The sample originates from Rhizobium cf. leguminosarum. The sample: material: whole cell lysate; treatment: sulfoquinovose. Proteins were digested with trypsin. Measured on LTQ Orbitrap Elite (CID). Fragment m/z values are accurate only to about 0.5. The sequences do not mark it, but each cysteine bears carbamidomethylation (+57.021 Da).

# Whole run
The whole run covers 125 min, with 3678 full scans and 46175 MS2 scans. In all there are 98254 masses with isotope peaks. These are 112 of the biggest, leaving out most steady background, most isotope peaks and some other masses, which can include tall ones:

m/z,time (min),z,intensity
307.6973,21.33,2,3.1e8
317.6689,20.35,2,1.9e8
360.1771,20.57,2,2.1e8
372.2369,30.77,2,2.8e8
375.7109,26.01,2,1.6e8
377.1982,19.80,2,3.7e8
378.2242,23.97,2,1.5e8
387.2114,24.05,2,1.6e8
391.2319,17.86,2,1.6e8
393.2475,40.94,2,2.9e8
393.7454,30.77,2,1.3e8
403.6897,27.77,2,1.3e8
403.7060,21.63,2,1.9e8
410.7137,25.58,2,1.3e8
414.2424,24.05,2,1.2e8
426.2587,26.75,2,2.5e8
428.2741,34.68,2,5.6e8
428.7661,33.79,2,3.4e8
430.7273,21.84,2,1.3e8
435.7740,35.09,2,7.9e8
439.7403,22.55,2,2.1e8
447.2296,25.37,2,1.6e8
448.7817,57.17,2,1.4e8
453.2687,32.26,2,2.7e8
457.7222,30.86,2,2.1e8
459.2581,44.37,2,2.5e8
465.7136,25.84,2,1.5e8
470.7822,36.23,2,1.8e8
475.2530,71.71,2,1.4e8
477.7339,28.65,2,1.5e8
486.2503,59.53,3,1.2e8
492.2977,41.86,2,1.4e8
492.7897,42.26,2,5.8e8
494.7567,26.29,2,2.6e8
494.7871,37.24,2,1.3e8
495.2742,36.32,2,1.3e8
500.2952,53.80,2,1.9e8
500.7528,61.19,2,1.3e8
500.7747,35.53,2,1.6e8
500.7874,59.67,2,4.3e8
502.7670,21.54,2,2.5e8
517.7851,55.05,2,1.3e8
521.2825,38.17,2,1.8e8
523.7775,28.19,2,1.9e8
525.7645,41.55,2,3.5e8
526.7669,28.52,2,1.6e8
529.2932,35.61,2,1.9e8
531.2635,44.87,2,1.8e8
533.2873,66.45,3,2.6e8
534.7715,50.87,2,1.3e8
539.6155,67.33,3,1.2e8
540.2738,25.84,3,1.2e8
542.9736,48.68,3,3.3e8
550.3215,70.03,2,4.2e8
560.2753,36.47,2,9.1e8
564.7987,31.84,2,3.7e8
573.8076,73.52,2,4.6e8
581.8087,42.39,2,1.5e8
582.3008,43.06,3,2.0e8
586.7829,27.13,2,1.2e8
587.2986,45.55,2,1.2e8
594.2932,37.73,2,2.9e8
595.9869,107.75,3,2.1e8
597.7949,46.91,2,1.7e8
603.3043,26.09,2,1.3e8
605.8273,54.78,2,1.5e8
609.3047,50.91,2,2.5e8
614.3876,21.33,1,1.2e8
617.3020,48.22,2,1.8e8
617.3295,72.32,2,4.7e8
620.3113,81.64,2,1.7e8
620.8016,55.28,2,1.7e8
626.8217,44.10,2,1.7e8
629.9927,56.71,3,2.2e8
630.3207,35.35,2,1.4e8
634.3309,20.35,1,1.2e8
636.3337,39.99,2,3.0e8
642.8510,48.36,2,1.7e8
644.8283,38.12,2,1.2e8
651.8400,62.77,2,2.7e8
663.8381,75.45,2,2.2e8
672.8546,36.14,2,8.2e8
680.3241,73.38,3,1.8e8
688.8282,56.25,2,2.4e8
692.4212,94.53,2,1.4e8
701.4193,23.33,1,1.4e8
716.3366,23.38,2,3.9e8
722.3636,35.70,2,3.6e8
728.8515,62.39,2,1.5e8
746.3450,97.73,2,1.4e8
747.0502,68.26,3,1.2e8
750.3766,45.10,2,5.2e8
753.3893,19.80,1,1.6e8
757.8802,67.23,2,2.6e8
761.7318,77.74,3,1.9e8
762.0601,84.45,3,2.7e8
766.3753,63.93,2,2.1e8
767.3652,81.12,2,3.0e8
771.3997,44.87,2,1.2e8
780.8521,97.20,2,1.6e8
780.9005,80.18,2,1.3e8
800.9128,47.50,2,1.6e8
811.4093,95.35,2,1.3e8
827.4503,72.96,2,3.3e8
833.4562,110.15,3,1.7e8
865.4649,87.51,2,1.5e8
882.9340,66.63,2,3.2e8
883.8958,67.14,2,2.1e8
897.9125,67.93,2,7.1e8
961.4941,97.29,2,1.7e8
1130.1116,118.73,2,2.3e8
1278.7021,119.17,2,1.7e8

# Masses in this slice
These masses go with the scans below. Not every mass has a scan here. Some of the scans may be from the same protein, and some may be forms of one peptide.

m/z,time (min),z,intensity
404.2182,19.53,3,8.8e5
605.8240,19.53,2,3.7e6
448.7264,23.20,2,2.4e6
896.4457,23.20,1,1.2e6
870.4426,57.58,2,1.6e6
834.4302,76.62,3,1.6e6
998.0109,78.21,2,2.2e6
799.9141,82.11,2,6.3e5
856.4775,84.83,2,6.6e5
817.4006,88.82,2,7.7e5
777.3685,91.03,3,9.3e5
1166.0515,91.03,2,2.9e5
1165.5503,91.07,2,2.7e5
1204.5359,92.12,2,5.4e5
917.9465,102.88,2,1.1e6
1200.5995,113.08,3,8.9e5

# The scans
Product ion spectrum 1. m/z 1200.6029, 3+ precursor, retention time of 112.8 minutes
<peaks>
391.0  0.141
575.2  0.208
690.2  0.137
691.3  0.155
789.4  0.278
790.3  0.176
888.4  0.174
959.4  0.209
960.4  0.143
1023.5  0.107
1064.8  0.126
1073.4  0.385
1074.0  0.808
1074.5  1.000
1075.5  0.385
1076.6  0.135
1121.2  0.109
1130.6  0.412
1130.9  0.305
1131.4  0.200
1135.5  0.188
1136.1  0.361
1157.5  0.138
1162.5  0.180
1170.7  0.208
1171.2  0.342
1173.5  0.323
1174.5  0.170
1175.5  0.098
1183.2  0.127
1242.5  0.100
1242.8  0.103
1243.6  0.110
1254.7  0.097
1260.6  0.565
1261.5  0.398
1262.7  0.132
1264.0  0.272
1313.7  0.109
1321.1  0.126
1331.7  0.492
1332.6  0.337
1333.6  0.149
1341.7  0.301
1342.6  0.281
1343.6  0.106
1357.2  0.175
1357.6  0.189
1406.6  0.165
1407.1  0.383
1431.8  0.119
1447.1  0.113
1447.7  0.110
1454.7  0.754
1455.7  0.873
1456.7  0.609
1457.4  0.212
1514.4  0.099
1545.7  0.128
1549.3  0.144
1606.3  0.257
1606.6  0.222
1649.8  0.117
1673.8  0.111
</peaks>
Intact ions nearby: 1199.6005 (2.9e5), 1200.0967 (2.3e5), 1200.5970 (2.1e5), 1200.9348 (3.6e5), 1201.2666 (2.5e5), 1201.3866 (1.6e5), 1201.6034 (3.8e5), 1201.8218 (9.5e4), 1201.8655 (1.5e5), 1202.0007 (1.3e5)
Call: VRPLAAEVGSDFVLPCDVEDVASVDAVVDAISER
P(correct): 0.90
Not ruled out: none in contention
Identified fragments:
  1074.5 y10
  1455.7 b28²⁺
  1074.0 y20²⁺
  1454.7 b14
  1260.6 y12
  1331.7 y13
  1261.5 y12 iso1
  1075.5 y10 iso1
  1332.6 y13 iso1
  1173.5 y11
  1341.7 b13
  1342.6 b13 iso1
  789.4 y7
  1264.0 b24²⁺
  959.4 y9
  1170.7 b22²⁺ or y22-H2O²⁺
  575.2 y5
  1135.5 b21²⁺
  790.3 y7 iso1
  888.4 y8
  1174.5 y11 iso1
  1406.6 b27²⁺
  960.4 y9 iso1
  391.0 y3
  690.2 y6
  1545.7 y15
  1321.1 b25²⁺
  1121.2 y21-H2O²⁺
  1313.7 a13 or y13-H2O
  1242.5 b12
  1254.7 b24-H2O²⁺

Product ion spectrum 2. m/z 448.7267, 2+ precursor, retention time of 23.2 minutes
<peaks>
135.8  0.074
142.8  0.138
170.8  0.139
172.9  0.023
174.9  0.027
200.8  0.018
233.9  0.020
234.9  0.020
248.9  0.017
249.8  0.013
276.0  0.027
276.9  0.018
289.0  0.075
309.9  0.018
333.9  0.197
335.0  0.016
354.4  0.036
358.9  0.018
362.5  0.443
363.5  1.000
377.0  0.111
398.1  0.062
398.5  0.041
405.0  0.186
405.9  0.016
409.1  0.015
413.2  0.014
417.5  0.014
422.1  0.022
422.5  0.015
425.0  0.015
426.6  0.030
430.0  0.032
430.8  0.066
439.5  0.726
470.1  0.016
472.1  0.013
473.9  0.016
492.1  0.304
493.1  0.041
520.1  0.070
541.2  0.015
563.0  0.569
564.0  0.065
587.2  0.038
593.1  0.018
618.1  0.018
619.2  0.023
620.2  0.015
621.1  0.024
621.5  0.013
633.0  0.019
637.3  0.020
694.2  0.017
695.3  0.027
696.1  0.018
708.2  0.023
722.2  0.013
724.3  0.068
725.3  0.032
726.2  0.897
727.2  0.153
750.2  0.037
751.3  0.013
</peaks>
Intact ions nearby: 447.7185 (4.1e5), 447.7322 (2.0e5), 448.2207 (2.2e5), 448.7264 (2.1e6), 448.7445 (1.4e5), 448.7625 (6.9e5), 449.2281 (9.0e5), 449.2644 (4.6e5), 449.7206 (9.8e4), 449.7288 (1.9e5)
Call: GLYADTTR
P(correct): 0.99
Not ruled out: none in contention
Identified fragments:
  363.5 y6²⁺
  726.2 y6
  439.5 prec-H2O²⁺
  563.0 y5
  492.1 y4
  333.9 b3
  405.0 b4
  727.2 y6 iso1
  170.8 b2
  142.8 a2
  377.0 y3
  135.8 Y immonium
  520.1 b5
  564.0 y5 iso1
  493.1 y4 iso1
  276.0 y2
  174.9 y1
  621.1 b6
  708.2 y6-H2O
  405.9 b4 iso1

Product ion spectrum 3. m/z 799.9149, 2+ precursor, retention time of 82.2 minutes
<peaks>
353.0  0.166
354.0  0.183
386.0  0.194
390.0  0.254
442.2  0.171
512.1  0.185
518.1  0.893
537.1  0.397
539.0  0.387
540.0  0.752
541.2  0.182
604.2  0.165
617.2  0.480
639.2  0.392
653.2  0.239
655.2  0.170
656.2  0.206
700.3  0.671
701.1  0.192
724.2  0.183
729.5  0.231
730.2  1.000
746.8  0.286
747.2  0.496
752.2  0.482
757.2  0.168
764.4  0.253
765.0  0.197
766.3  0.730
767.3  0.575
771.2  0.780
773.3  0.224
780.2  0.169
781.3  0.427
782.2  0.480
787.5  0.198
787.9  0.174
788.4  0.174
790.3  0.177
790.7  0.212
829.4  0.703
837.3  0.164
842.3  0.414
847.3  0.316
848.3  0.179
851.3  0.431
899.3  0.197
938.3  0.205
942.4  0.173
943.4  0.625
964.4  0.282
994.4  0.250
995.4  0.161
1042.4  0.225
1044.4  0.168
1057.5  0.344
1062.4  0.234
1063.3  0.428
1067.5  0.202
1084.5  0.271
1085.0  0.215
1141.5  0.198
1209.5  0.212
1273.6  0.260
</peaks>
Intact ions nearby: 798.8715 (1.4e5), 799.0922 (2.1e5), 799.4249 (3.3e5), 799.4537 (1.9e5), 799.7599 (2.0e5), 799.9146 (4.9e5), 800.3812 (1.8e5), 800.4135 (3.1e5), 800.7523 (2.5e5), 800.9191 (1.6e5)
Call: NSLELVTAAYFSQR
P(correct): 0.99
Not ruled out: none in contention
Identified fragments:
  771.2 y6
  700.3 y5
  943.4 y8
  842.3 y7
  537.1 y4
  639.2 b6-NH3
  390.0 y3
  1062.4 b10
  1042.4 y9
  790.7 prec-H2O²⁺
  1209.5 b11
  656.2 b6
  899.3 b9
  1044.4 b10-H2O
  757.2 b7

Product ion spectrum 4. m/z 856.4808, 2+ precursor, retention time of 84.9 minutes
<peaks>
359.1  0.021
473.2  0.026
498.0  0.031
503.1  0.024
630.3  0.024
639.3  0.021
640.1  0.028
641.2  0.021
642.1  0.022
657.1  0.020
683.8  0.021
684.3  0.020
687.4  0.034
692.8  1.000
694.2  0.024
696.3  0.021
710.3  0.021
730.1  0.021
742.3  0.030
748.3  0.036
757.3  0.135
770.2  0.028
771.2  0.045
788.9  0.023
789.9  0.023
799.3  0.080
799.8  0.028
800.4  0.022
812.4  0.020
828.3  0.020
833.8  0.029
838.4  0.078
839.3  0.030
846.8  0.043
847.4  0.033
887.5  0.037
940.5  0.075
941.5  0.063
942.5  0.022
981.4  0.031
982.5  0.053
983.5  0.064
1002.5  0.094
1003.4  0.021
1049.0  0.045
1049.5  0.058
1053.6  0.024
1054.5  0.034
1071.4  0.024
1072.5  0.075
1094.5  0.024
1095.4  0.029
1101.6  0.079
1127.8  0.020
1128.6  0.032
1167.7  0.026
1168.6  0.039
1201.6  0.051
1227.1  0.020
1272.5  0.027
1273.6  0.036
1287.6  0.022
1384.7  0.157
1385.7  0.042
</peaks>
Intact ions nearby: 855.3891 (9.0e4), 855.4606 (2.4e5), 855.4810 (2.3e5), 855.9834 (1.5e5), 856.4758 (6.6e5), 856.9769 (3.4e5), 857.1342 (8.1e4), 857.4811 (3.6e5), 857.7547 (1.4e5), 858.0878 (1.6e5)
Call: VVEPGEVESLTLGLAAK
P(correct): 0.40
Not ruled out: none in contention
Identified fragments:
  692.8 y14²⁺
  1384.7 y14
  757.3 y15²⁺
  1002.5 y10
  1101.6 y11
  1385.7 y14 iso1
  1287.6 y13
  1003.4 y10 iso1
  710.3 b7

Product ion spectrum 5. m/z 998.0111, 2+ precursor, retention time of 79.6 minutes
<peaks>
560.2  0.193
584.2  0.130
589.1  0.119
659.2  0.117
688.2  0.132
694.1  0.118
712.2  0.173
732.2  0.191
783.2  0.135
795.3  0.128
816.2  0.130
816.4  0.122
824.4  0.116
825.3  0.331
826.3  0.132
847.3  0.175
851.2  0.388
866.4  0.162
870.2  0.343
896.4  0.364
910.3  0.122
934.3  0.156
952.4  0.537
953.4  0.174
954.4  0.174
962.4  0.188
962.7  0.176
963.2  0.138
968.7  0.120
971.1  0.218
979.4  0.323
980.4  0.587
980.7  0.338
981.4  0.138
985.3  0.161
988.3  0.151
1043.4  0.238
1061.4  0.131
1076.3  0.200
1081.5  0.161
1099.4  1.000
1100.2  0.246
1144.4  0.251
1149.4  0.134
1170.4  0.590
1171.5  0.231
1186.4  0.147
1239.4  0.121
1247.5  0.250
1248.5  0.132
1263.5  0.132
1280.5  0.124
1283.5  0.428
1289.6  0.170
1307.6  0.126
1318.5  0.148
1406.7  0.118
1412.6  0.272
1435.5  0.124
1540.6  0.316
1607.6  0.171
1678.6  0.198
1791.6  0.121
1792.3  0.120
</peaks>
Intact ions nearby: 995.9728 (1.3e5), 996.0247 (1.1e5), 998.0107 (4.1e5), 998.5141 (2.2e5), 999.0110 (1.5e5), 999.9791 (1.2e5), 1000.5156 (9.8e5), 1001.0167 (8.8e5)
Call: ALAAQGAELAFTYQGDALGK
P(correct): 0.99
Not ruled out: none in contention
Identified fragments:
  1099.4 y10
  1170.4 y11
  952.4 y9
  1283.5 y12
  851.2 y8
  896.4 b10
  870.2 y17²⁺
  825.3 b9
  1540.6 y15
  1412.6 y13
  1144.4 b12
  1043.4 b11
  1171.5 y11 iso1
  1678.6 b17
  560.2 y6
  962.4 y19²⁺
  953.4 y9 iso1
  712.2 b8
  1607.6 b16
  1289.6 b13-H2O
  934.3 y9-H2O
  688.2 y7
  826.3 b9 iso1
  1307.6 b13
  1435.5 b14
  694.1 b8-H2O

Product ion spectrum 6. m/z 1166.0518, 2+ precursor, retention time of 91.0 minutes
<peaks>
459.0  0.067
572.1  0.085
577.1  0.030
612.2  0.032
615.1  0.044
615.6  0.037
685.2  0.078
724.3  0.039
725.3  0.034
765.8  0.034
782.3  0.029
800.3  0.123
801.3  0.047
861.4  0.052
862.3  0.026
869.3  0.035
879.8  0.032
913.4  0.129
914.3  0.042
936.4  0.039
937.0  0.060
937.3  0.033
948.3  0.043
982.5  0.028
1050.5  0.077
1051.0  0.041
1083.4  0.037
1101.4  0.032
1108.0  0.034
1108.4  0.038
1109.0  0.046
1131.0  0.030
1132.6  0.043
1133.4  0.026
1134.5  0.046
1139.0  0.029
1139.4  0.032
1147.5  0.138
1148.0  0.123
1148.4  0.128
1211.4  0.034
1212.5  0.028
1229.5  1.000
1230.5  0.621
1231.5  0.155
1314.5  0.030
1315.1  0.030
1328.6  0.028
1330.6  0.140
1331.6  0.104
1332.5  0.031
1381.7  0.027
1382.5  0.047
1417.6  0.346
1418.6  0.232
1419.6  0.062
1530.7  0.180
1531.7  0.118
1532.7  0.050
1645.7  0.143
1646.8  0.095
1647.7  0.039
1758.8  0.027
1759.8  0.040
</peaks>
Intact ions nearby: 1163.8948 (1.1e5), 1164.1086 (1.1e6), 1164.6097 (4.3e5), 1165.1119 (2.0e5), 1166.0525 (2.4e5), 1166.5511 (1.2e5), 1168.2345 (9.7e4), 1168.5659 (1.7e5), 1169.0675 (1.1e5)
Call: DDLDIIDISTPPSSHFELCR at M+1
P(correct): 0.99
Not ruled out: none in contention
Identified fragments:
  1229.5 y10
  1230.5 y10 iso1
  1417.6 y12
  1418.6 y12 iso1
  1530.7 y13
  1645.7 y14
  1330.6 y11
  913.4 b8
  800.3 b7
  1531.7 y13 iso1
  1331.6 y11 iso1
  1646.8 y14 iso1
  572.1 b5
  685.2 b6
  1050.5 y18²⁺
  459.0 b4
  861.4 y6
  801.3 b7 iso1
  1382.5 b13
  948.3 y7
  1132.6 y9
  914.3 b8 iso1
  724.3 y5
  936.4 y16²⁺
  1083.4 b10-H2O
  765.8 y13²⁺
  1108.0 y19²⁺
  1101.4 b10
  577.1 y4
  782.3 b7-H2O
  982.5 b9-H2O
  1758.8 y15
  862.3 y6 iso1
  1133.4 y9 iso1

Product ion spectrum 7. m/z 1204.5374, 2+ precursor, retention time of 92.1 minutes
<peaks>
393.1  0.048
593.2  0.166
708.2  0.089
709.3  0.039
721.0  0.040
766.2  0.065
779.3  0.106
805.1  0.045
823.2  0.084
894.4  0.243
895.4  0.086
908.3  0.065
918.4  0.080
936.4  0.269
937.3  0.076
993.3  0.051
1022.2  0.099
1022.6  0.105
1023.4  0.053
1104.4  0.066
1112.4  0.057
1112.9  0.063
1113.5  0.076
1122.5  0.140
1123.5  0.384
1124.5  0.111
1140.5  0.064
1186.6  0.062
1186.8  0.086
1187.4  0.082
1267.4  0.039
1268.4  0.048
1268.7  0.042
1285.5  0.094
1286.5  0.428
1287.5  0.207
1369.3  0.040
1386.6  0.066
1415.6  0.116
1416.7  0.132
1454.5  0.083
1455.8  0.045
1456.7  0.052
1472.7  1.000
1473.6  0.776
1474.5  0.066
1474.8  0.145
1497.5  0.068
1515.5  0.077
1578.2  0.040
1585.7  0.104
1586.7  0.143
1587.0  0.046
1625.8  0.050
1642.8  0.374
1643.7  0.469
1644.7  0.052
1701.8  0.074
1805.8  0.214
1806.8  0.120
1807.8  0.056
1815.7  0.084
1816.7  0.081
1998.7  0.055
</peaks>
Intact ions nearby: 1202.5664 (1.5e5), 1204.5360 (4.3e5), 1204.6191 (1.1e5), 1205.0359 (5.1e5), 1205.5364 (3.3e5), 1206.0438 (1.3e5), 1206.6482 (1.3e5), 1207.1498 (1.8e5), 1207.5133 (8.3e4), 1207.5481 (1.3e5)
Call: ALCEEYGIGEYTQDADSLFAR
P(correct): 0.99
Not ruled out: none in contention
Identified fragments:
  1472.7 y13
  1473.6 y13 iso1
  1643.7 y15 iso1
  1286.5 y11
  1123.5 y10
  1642.8 y15
  936.4 b8
  894.4 y8
  1805.8 y16
  1287.5 y11 iso1
  593.2 y5
  1122.5 b10
  1806.8 y16 iso1
  1415.6 y12
  1124.5 y10 iso1
  779.3 y7
  1022.6 y9
  1585.7 y14
  1285.5 b11
  708.2 y6 or y12²⁺
  895.4 y8 iso1
  1815.7 b16
  823.2 b7
  1454.5 y13-H2O
  1816.7 b16 iso1
  918.4 b8-H2O
  937.3 b8 iso1
  1497.5 b13-NH3
  1386.6 b12
  1104.4 b10-H2O
  766.2 b6
  908.3 a8
  1112.9 y19²⁺
  1998.7 b18-NH3
  993.3 b9
  1625.8 y15-NH3
  393.1 y3
  805.1 b7-H2O
  1268.7 y11-H2O
  1267.4 b11-H2O

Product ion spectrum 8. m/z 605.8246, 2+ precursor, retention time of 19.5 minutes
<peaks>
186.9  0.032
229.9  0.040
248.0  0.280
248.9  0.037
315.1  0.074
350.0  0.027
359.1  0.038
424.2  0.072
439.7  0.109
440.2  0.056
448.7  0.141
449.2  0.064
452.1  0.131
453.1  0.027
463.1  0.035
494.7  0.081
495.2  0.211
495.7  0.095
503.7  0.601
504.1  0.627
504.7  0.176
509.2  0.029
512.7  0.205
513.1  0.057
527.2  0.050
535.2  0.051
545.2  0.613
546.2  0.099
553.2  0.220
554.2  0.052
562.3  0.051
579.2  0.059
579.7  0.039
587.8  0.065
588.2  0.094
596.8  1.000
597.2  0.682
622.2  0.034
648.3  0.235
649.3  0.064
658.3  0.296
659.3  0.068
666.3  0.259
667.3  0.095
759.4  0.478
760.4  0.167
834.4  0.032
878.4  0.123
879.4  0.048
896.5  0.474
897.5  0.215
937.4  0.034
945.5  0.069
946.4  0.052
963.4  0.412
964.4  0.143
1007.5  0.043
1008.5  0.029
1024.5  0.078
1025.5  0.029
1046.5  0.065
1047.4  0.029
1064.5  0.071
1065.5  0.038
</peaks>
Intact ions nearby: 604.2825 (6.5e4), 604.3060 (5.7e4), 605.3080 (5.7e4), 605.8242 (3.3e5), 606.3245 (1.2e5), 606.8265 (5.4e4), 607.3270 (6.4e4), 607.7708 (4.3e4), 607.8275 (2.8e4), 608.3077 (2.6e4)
Call: SVQHTLPAETK
P(correct): 0.99
Not ruled out: none in contention
Identified fragments:
  596.8 prec-H2O²⁺
  545.2 y5
  503.7 y9-H2O²⁺
  759.4 y7
  896.5 y8
  963.4 b9
  658.3 y6
  248.0 y2
  666.3 b6
  648.3 b6-H2O
  553.2 b5
  897.5 y8 iso1
  512.7 y9²⁺
  760.4 y7 iso1
  964.4 b9 iso1
  448.7 y8²⁺
  452.1 b4
  878.4 y8-H2O
  439.7 y8-H2O²⁺
  546.2 y5 iso1
  667.3 b6 iso1
  1024.5 y9
  315.1 b3
  424.2 a4
  1064.5 b10
  945.5 b9-H2O
  659.3 y6 iso1
  1046.5 b10-H2O
  554.2 b5 iso1
  535.2 b5-H2O
  562.3 y10²⁺
  527.2 y5-H2O
  1007.5 y9-NH3
  1065.5 b10 iso1
  359.1 y3-H2O
  186.9 b2
  834.4 b8
  1008.5 y9-NH3 iso1
  1025.5 y9 iso1
  453.1 b4 iso1

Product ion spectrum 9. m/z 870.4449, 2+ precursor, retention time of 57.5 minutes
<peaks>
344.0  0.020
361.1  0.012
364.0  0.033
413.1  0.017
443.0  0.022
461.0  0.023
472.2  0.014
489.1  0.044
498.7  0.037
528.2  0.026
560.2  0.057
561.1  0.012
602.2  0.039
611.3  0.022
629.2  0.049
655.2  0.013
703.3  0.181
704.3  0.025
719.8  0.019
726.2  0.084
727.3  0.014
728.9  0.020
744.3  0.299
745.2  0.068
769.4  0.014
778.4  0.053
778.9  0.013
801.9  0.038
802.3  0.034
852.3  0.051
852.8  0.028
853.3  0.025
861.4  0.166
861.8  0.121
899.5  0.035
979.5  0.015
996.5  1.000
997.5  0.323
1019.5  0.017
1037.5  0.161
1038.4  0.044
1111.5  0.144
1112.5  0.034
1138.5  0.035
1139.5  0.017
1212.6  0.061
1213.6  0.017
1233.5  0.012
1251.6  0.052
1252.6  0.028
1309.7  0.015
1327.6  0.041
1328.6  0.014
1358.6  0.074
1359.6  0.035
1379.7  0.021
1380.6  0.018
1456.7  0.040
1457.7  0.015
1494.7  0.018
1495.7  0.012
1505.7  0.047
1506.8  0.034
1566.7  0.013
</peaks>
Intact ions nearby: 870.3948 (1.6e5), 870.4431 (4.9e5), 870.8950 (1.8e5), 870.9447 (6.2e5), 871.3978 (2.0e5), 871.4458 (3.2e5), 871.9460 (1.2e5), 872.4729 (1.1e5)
Call: AIVEDTDPPVTLQDAR
P(correct): 0.99
Not ruled out: none in contention
Identified fragments:
  996.5 y9
  997.5 y9 iso1
  744.3 b7
  703.3 y6
  861.4 prec-H2O²⁺
  1037.5 b10
  1111.5 y10
  726.2 b7-H2O
  745.2 b7 iso1
  1212.6 y11
  778.4 y14²⁺
  1251.6 b12
  629.2 b6
  489.1 y4
  1038.4 b10 iso1
  1327.6 y12
  1456.7 y13
  602.2 y5
  498.7 y9²⁺
  1138.5 b11
  899.5 y8
  1112.5 y10 iso1
  802.3 y7
  1252.6 b12 iso1
  528.2 b5
  704.3 y6 iso1
  611.3 b6-H2O
  1379.7 b13
  1494.7 b14
  1380.6 b13 iso1
  1019.5 b10-H2O
  1213.6 y11 iso1
  1139.5 b11 iso1
  1457.7 y13 iso1
  1328.6 y12 iso1
  727.3 b7-H2O iso1
  1495.7 b14 iso1

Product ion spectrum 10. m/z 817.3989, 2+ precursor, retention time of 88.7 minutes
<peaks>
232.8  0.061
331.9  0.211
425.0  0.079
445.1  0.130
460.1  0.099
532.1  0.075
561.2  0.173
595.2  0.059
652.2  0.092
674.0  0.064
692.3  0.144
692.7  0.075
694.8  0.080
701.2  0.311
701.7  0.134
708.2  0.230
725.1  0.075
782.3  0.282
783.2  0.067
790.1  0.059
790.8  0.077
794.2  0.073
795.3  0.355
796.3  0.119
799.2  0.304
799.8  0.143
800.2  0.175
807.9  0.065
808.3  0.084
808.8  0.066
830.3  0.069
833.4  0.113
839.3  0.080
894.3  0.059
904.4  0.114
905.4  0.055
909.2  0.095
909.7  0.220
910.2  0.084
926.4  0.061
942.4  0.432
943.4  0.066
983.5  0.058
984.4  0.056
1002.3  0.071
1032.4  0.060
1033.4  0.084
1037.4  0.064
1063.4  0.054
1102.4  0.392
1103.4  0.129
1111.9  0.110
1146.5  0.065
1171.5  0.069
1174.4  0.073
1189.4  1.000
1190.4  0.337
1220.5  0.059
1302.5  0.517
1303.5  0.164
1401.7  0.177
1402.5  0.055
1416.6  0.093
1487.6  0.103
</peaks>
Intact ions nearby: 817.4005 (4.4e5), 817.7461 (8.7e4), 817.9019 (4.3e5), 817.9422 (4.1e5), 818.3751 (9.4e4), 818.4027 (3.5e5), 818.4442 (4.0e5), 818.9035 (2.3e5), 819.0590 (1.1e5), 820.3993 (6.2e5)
Call: TMVISCFSFTEIAK
P(correct): 0.99
Not ruled out: none in contention
Identified fragments:
  1189.4 y10
  1302.5 y11
  942.4 y8
  1102.4 y9
  795.3 y7
  1190.4 y10 iso1
  701.2 y12²⁺
  708.2 y6
  331.9 b3
  1401.7 y12
  561.2 y5
  692.3 b6
  445.1 b4
  1103.4 y9 iso1
  796.3 y7 iso1
  1487.6 b13
  460.1 y4
  1416.6 b12
  652.2 y11²⁺
  808.3 prec-H2O²⁺
  839.3 b7
  532.1 b5
  1174.4 b10
  1171.5 y10-H2O
  943.4 y8 iso1
  1146.5 a10
  232.8 b2
  926.4 b8
  595.2 y10²⁺

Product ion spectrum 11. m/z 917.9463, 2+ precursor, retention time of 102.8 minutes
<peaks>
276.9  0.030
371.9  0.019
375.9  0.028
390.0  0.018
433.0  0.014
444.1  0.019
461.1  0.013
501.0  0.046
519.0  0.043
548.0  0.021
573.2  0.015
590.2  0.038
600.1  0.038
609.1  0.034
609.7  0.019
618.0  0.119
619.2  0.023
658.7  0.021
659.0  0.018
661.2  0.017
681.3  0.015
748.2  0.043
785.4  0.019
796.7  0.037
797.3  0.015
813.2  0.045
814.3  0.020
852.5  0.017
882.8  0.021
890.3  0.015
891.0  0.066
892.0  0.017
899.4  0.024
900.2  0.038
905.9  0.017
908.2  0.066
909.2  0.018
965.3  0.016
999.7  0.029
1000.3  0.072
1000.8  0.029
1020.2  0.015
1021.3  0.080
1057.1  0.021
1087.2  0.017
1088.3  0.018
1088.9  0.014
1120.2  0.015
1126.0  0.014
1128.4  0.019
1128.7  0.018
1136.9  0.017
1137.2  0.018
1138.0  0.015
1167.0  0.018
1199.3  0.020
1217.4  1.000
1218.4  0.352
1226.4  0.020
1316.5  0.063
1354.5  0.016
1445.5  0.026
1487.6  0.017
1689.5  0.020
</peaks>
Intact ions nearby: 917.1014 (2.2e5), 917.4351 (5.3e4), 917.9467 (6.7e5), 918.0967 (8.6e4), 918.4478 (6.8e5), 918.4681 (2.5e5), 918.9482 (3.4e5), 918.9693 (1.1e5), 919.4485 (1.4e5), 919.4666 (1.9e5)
Call: ELFEVPVLCSLDEER
P(correct): 0.99
Not ruled out: none in contention
Identified fragments:
  1217.4 y10
  1218.4 y10 iso1
  618.0 b5
  1021.3 y8
  908.2 y7
  1316.5 y11
  501.0 b4-H2O
  748.2 y6
  519.0 b4
  600.1 b5-H2O
  590.2 a5
  796.7 y13²⁺
  609.1 y10²⁺
  1445.5 y12
  899.4 a8
  619.2 b5 iso1
  658.7 y11²⁺
  548.0 y4
  909.2 y7 iso1
  661.2 y5

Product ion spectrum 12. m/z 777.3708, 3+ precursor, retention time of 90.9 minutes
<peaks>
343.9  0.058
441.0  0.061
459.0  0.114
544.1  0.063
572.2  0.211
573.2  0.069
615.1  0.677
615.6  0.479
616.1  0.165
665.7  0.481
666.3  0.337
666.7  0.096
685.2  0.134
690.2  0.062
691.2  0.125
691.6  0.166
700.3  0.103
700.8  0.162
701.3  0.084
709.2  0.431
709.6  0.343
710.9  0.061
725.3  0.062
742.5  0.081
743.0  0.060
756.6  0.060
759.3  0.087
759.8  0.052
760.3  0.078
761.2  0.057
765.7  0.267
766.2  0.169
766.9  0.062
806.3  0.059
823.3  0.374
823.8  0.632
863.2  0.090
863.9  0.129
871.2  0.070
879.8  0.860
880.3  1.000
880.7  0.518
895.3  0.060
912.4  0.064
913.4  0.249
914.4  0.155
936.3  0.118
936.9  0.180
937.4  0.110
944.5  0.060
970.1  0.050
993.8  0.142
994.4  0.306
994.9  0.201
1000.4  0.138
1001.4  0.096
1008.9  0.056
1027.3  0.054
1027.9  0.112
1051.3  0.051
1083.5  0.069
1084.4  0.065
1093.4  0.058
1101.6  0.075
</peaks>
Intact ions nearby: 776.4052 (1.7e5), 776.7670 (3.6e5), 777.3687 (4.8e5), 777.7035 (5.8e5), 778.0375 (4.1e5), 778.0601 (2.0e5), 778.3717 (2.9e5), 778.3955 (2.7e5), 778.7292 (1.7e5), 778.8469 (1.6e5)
Call: DDLDIIDISTPPSSHFELCR
P(correct): 0.90
Not ruled out: none in contention
Identified fragments:
  880.3 y15²⁺
  615.1 y10²⁺
  823.8 y14²⁺
  665.7 y11²⁺
  709.2 y12²⁺
  994.4 y17²⁺
  765.7 y13²⁺
  913.4 b8
  572.2 b5
  936.9 y16²⁺
  914.4 b8 iso1
  1000.4 b9
  685.2 b6
  459.0 b4
  1001.4 b9 iso1
  1101.6 b10
  573.2 b5 iso1
  1083.5 b10-H2O
  441.0 b4-H2O
  343.9 b3

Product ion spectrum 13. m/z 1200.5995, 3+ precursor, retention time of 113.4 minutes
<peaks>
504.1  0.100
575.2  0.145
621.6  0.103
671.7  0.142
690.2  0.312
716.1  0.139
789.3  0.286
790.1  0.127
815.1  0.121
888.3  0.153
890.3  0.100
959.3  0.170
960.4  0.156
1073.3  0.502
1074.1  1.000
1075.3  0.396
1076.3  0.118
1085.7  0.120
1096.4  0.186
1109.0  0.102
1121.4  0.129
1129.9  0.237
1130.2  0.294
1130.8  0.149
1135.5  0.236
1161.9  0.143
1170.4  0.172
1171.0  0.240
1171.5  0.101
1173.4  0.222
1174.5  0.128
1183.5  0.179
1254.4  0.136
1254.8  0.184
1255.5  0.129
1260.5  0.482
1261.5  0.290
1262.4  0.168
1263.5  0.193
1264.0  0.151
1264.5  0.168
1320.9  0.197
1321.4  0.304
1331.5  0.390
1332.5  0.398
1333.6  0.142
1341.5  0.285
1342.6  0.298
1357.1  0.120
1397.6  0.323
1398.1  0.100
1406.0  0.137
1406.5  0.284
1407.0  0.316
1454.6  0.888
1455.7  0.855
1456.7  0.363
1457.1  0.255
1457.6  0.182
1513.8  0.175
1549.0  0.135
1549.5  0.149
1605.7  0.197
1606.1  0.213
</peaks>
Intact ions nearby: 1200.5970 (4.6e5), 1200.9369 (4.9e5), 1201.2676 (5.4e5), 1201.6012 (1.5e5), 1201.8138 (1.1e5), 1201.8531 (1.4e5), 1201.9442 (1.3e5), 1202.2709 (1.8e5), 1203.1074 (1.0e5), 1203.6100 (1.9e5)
The same precursor as scan 1. The peaks in common include that scan's y5, y6, y7, y8, y9, y11, y12 and y13.
Call: VRPLAAEVGSDFVLPCDVEDVASVDAVVDAISER
P(correct): 0.90
Not ruled out: none in contention
Identified fragments:
  1454.6 b14
  1073.3 y20²⁺
  1260.5 y12
  1332.5 y13 iso1
  1331.5 y13
  690.2 y6
  1321.4 b25²⁺
  1342.6 b13 iso1
  1130.2 y21²⁺
  1261.5 y12 iso1
  789.3 y7
  1341.5 b13
  1406.5 b27²⁺
  1135.5 b21²⁺
  1173.4 y11
  1605.7 b31²⁺
  1263.5 b24²⁺
  1170.4 b22²⁺ or y22-H2O²⁺
  959.3 y9
  888.3 y8
  575.2 y5
  1174.5 y11 iso1
  790.1 y7 iso1
  1357.1 b26²⁺
  504.1 y4

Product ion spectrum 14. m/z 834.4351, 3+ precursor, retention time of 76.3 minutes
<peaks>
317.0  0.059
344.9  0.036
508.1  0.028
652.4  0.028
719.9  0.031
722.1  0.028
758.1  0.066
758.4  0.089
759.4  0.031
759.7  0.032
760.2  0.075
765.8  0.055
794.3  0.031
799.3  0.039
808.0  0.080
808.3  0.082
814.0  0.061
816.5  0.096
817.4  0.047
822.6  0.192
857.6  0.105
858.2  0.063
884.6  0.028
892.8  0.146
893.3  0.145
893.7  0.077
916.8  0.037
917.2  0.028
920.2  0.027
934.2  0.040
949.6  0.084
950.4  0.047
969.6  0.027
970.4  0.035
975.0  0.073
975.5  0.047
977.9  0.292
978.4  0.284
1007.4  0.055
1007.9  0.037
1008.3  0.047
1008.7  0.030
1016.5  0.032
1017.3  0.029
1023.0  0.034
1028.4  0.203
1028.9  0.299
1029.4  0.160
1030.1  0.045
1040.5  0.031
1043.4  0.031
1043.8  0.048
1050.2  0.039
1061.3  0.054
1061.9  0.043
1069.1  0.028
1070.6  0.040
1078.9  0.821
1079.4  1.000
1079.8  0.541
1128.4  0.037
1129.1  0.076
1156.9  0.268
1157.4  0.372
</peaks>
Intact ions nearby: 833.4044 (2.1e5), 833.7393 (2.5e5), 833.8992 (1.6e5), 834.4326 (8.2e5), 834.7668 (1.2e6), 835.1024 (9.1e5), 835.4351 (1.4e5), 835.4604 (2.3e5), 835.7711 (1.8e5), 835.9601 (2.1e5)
Call: STGVTTGLAVVIVGDDPASHAYVGSK
P(correct): 0.99
Not ruled out: none in contention
Identified fragments:
  1079.4 y22²⁺
  1157.4 y24²⁺
  1028.9 y21²⁺
  977.9 y20²⁺
  892.8 y18²⁺
  857.6 y17²⁺
  758.4 y15²⁺
  949.6 y19²⁺
  808.3 y16²⁺
  975.0 b21²⁺
  1016.5 y10

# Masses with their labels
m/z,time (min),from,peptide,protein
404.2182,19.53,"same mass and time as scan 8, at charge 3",SVQHTLPAETK,folD
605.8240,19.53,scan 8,SVQHTLPAETK,folD
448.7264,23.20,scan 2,GLYADTTR,fabI
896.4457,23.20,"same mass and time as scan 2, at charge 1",GLYADTTR,fabI
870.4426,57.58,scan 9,AIVEDTDPPVTLQDAR,"Oxidoreductase family, NAD-binding Rossmann fold protein (A0A2Z4YV89)"
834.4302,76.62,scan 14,STGVTTGLAVVIVGDDPASHAYVGSK,folD
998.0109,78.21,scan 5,ALAAQGAELAFTYQGDALGK,fabI
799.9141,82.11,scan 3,NSLELVTAAYFSQR,"Oxidoreductase family, NAD-binding Rossmann fold protein (A0A2Z4YV89)"
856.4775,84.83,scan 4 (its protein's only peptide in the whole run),VVEPGEVESLTLGLAAK (only a guess),"Crotonase/enoyl-CoA hydratase family protein (A0A6P0B5X4), if the peptide is right (rests on one peptide)"
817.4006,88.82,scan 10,TMVISCFSFTEIAK,fabI
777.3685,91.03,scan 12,DDLDIIDISTPPSSHFELCR,"Oxidoreductase family, NAD-binding Rossmann fold protein (A0A2Z4YV89)"
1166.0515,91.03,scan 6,DDLDIIDISTPPSSHFELCR at M+1,"Oxidoreductase family, NAD-binding Rossmann fold protein (A0A2Z4YV89)"
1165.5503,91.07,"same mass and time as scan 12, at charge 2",DDLDIIDISTPPSSHFELCR,"Oxidoreductase family, NAD-binding Rossmann fold protein (A0A2Z4YV89)"
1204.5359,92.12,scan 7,ALCEEYGIGEYTQDADSLFAR,"Oxidoreductase family, NAD-binding Rossmann fold protein (A0A2Z4YV89)"
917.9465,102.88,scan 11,ELFEVPVLCSLDEER,"Oxidoreductase family, NAD-binding Rossmann fold protein (A0A2Z4YV89)"
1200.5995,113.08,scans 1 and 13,VRPLAAEVGSDFVLPCDVEDVASVDAVVDAISER,fabI

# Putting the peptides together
- Scans 1, 2, 5, 10 and 13: 4 peptides of Enoyl-[acyl-carrier-protein] reductase [NADH] (fabI, A0A7Y2W8D8, Rhizobium laguerreae). These scans cover residues 28-47, 49-82, 103-110 and 116-129 of its 268 residues.
- Scans 3, 6, 7, 9, 11 and 12: 5 peptides of Oxidoreductase family, NAD-binding Rossmann fold protein (DLJ82_6381, A0A2Z4YV89, Rhizobium leguminosarum). These scans cover residues 27-41, 44-84 and 305-334 of its 365 residues.
- Scans 8 and 14: 2 peptides of Bifunctional protein FolD (folD, A0A7Y2W635, Rhizobium laguerreae). These scans cover residues 28-53 and 64-74 of its 299 residues.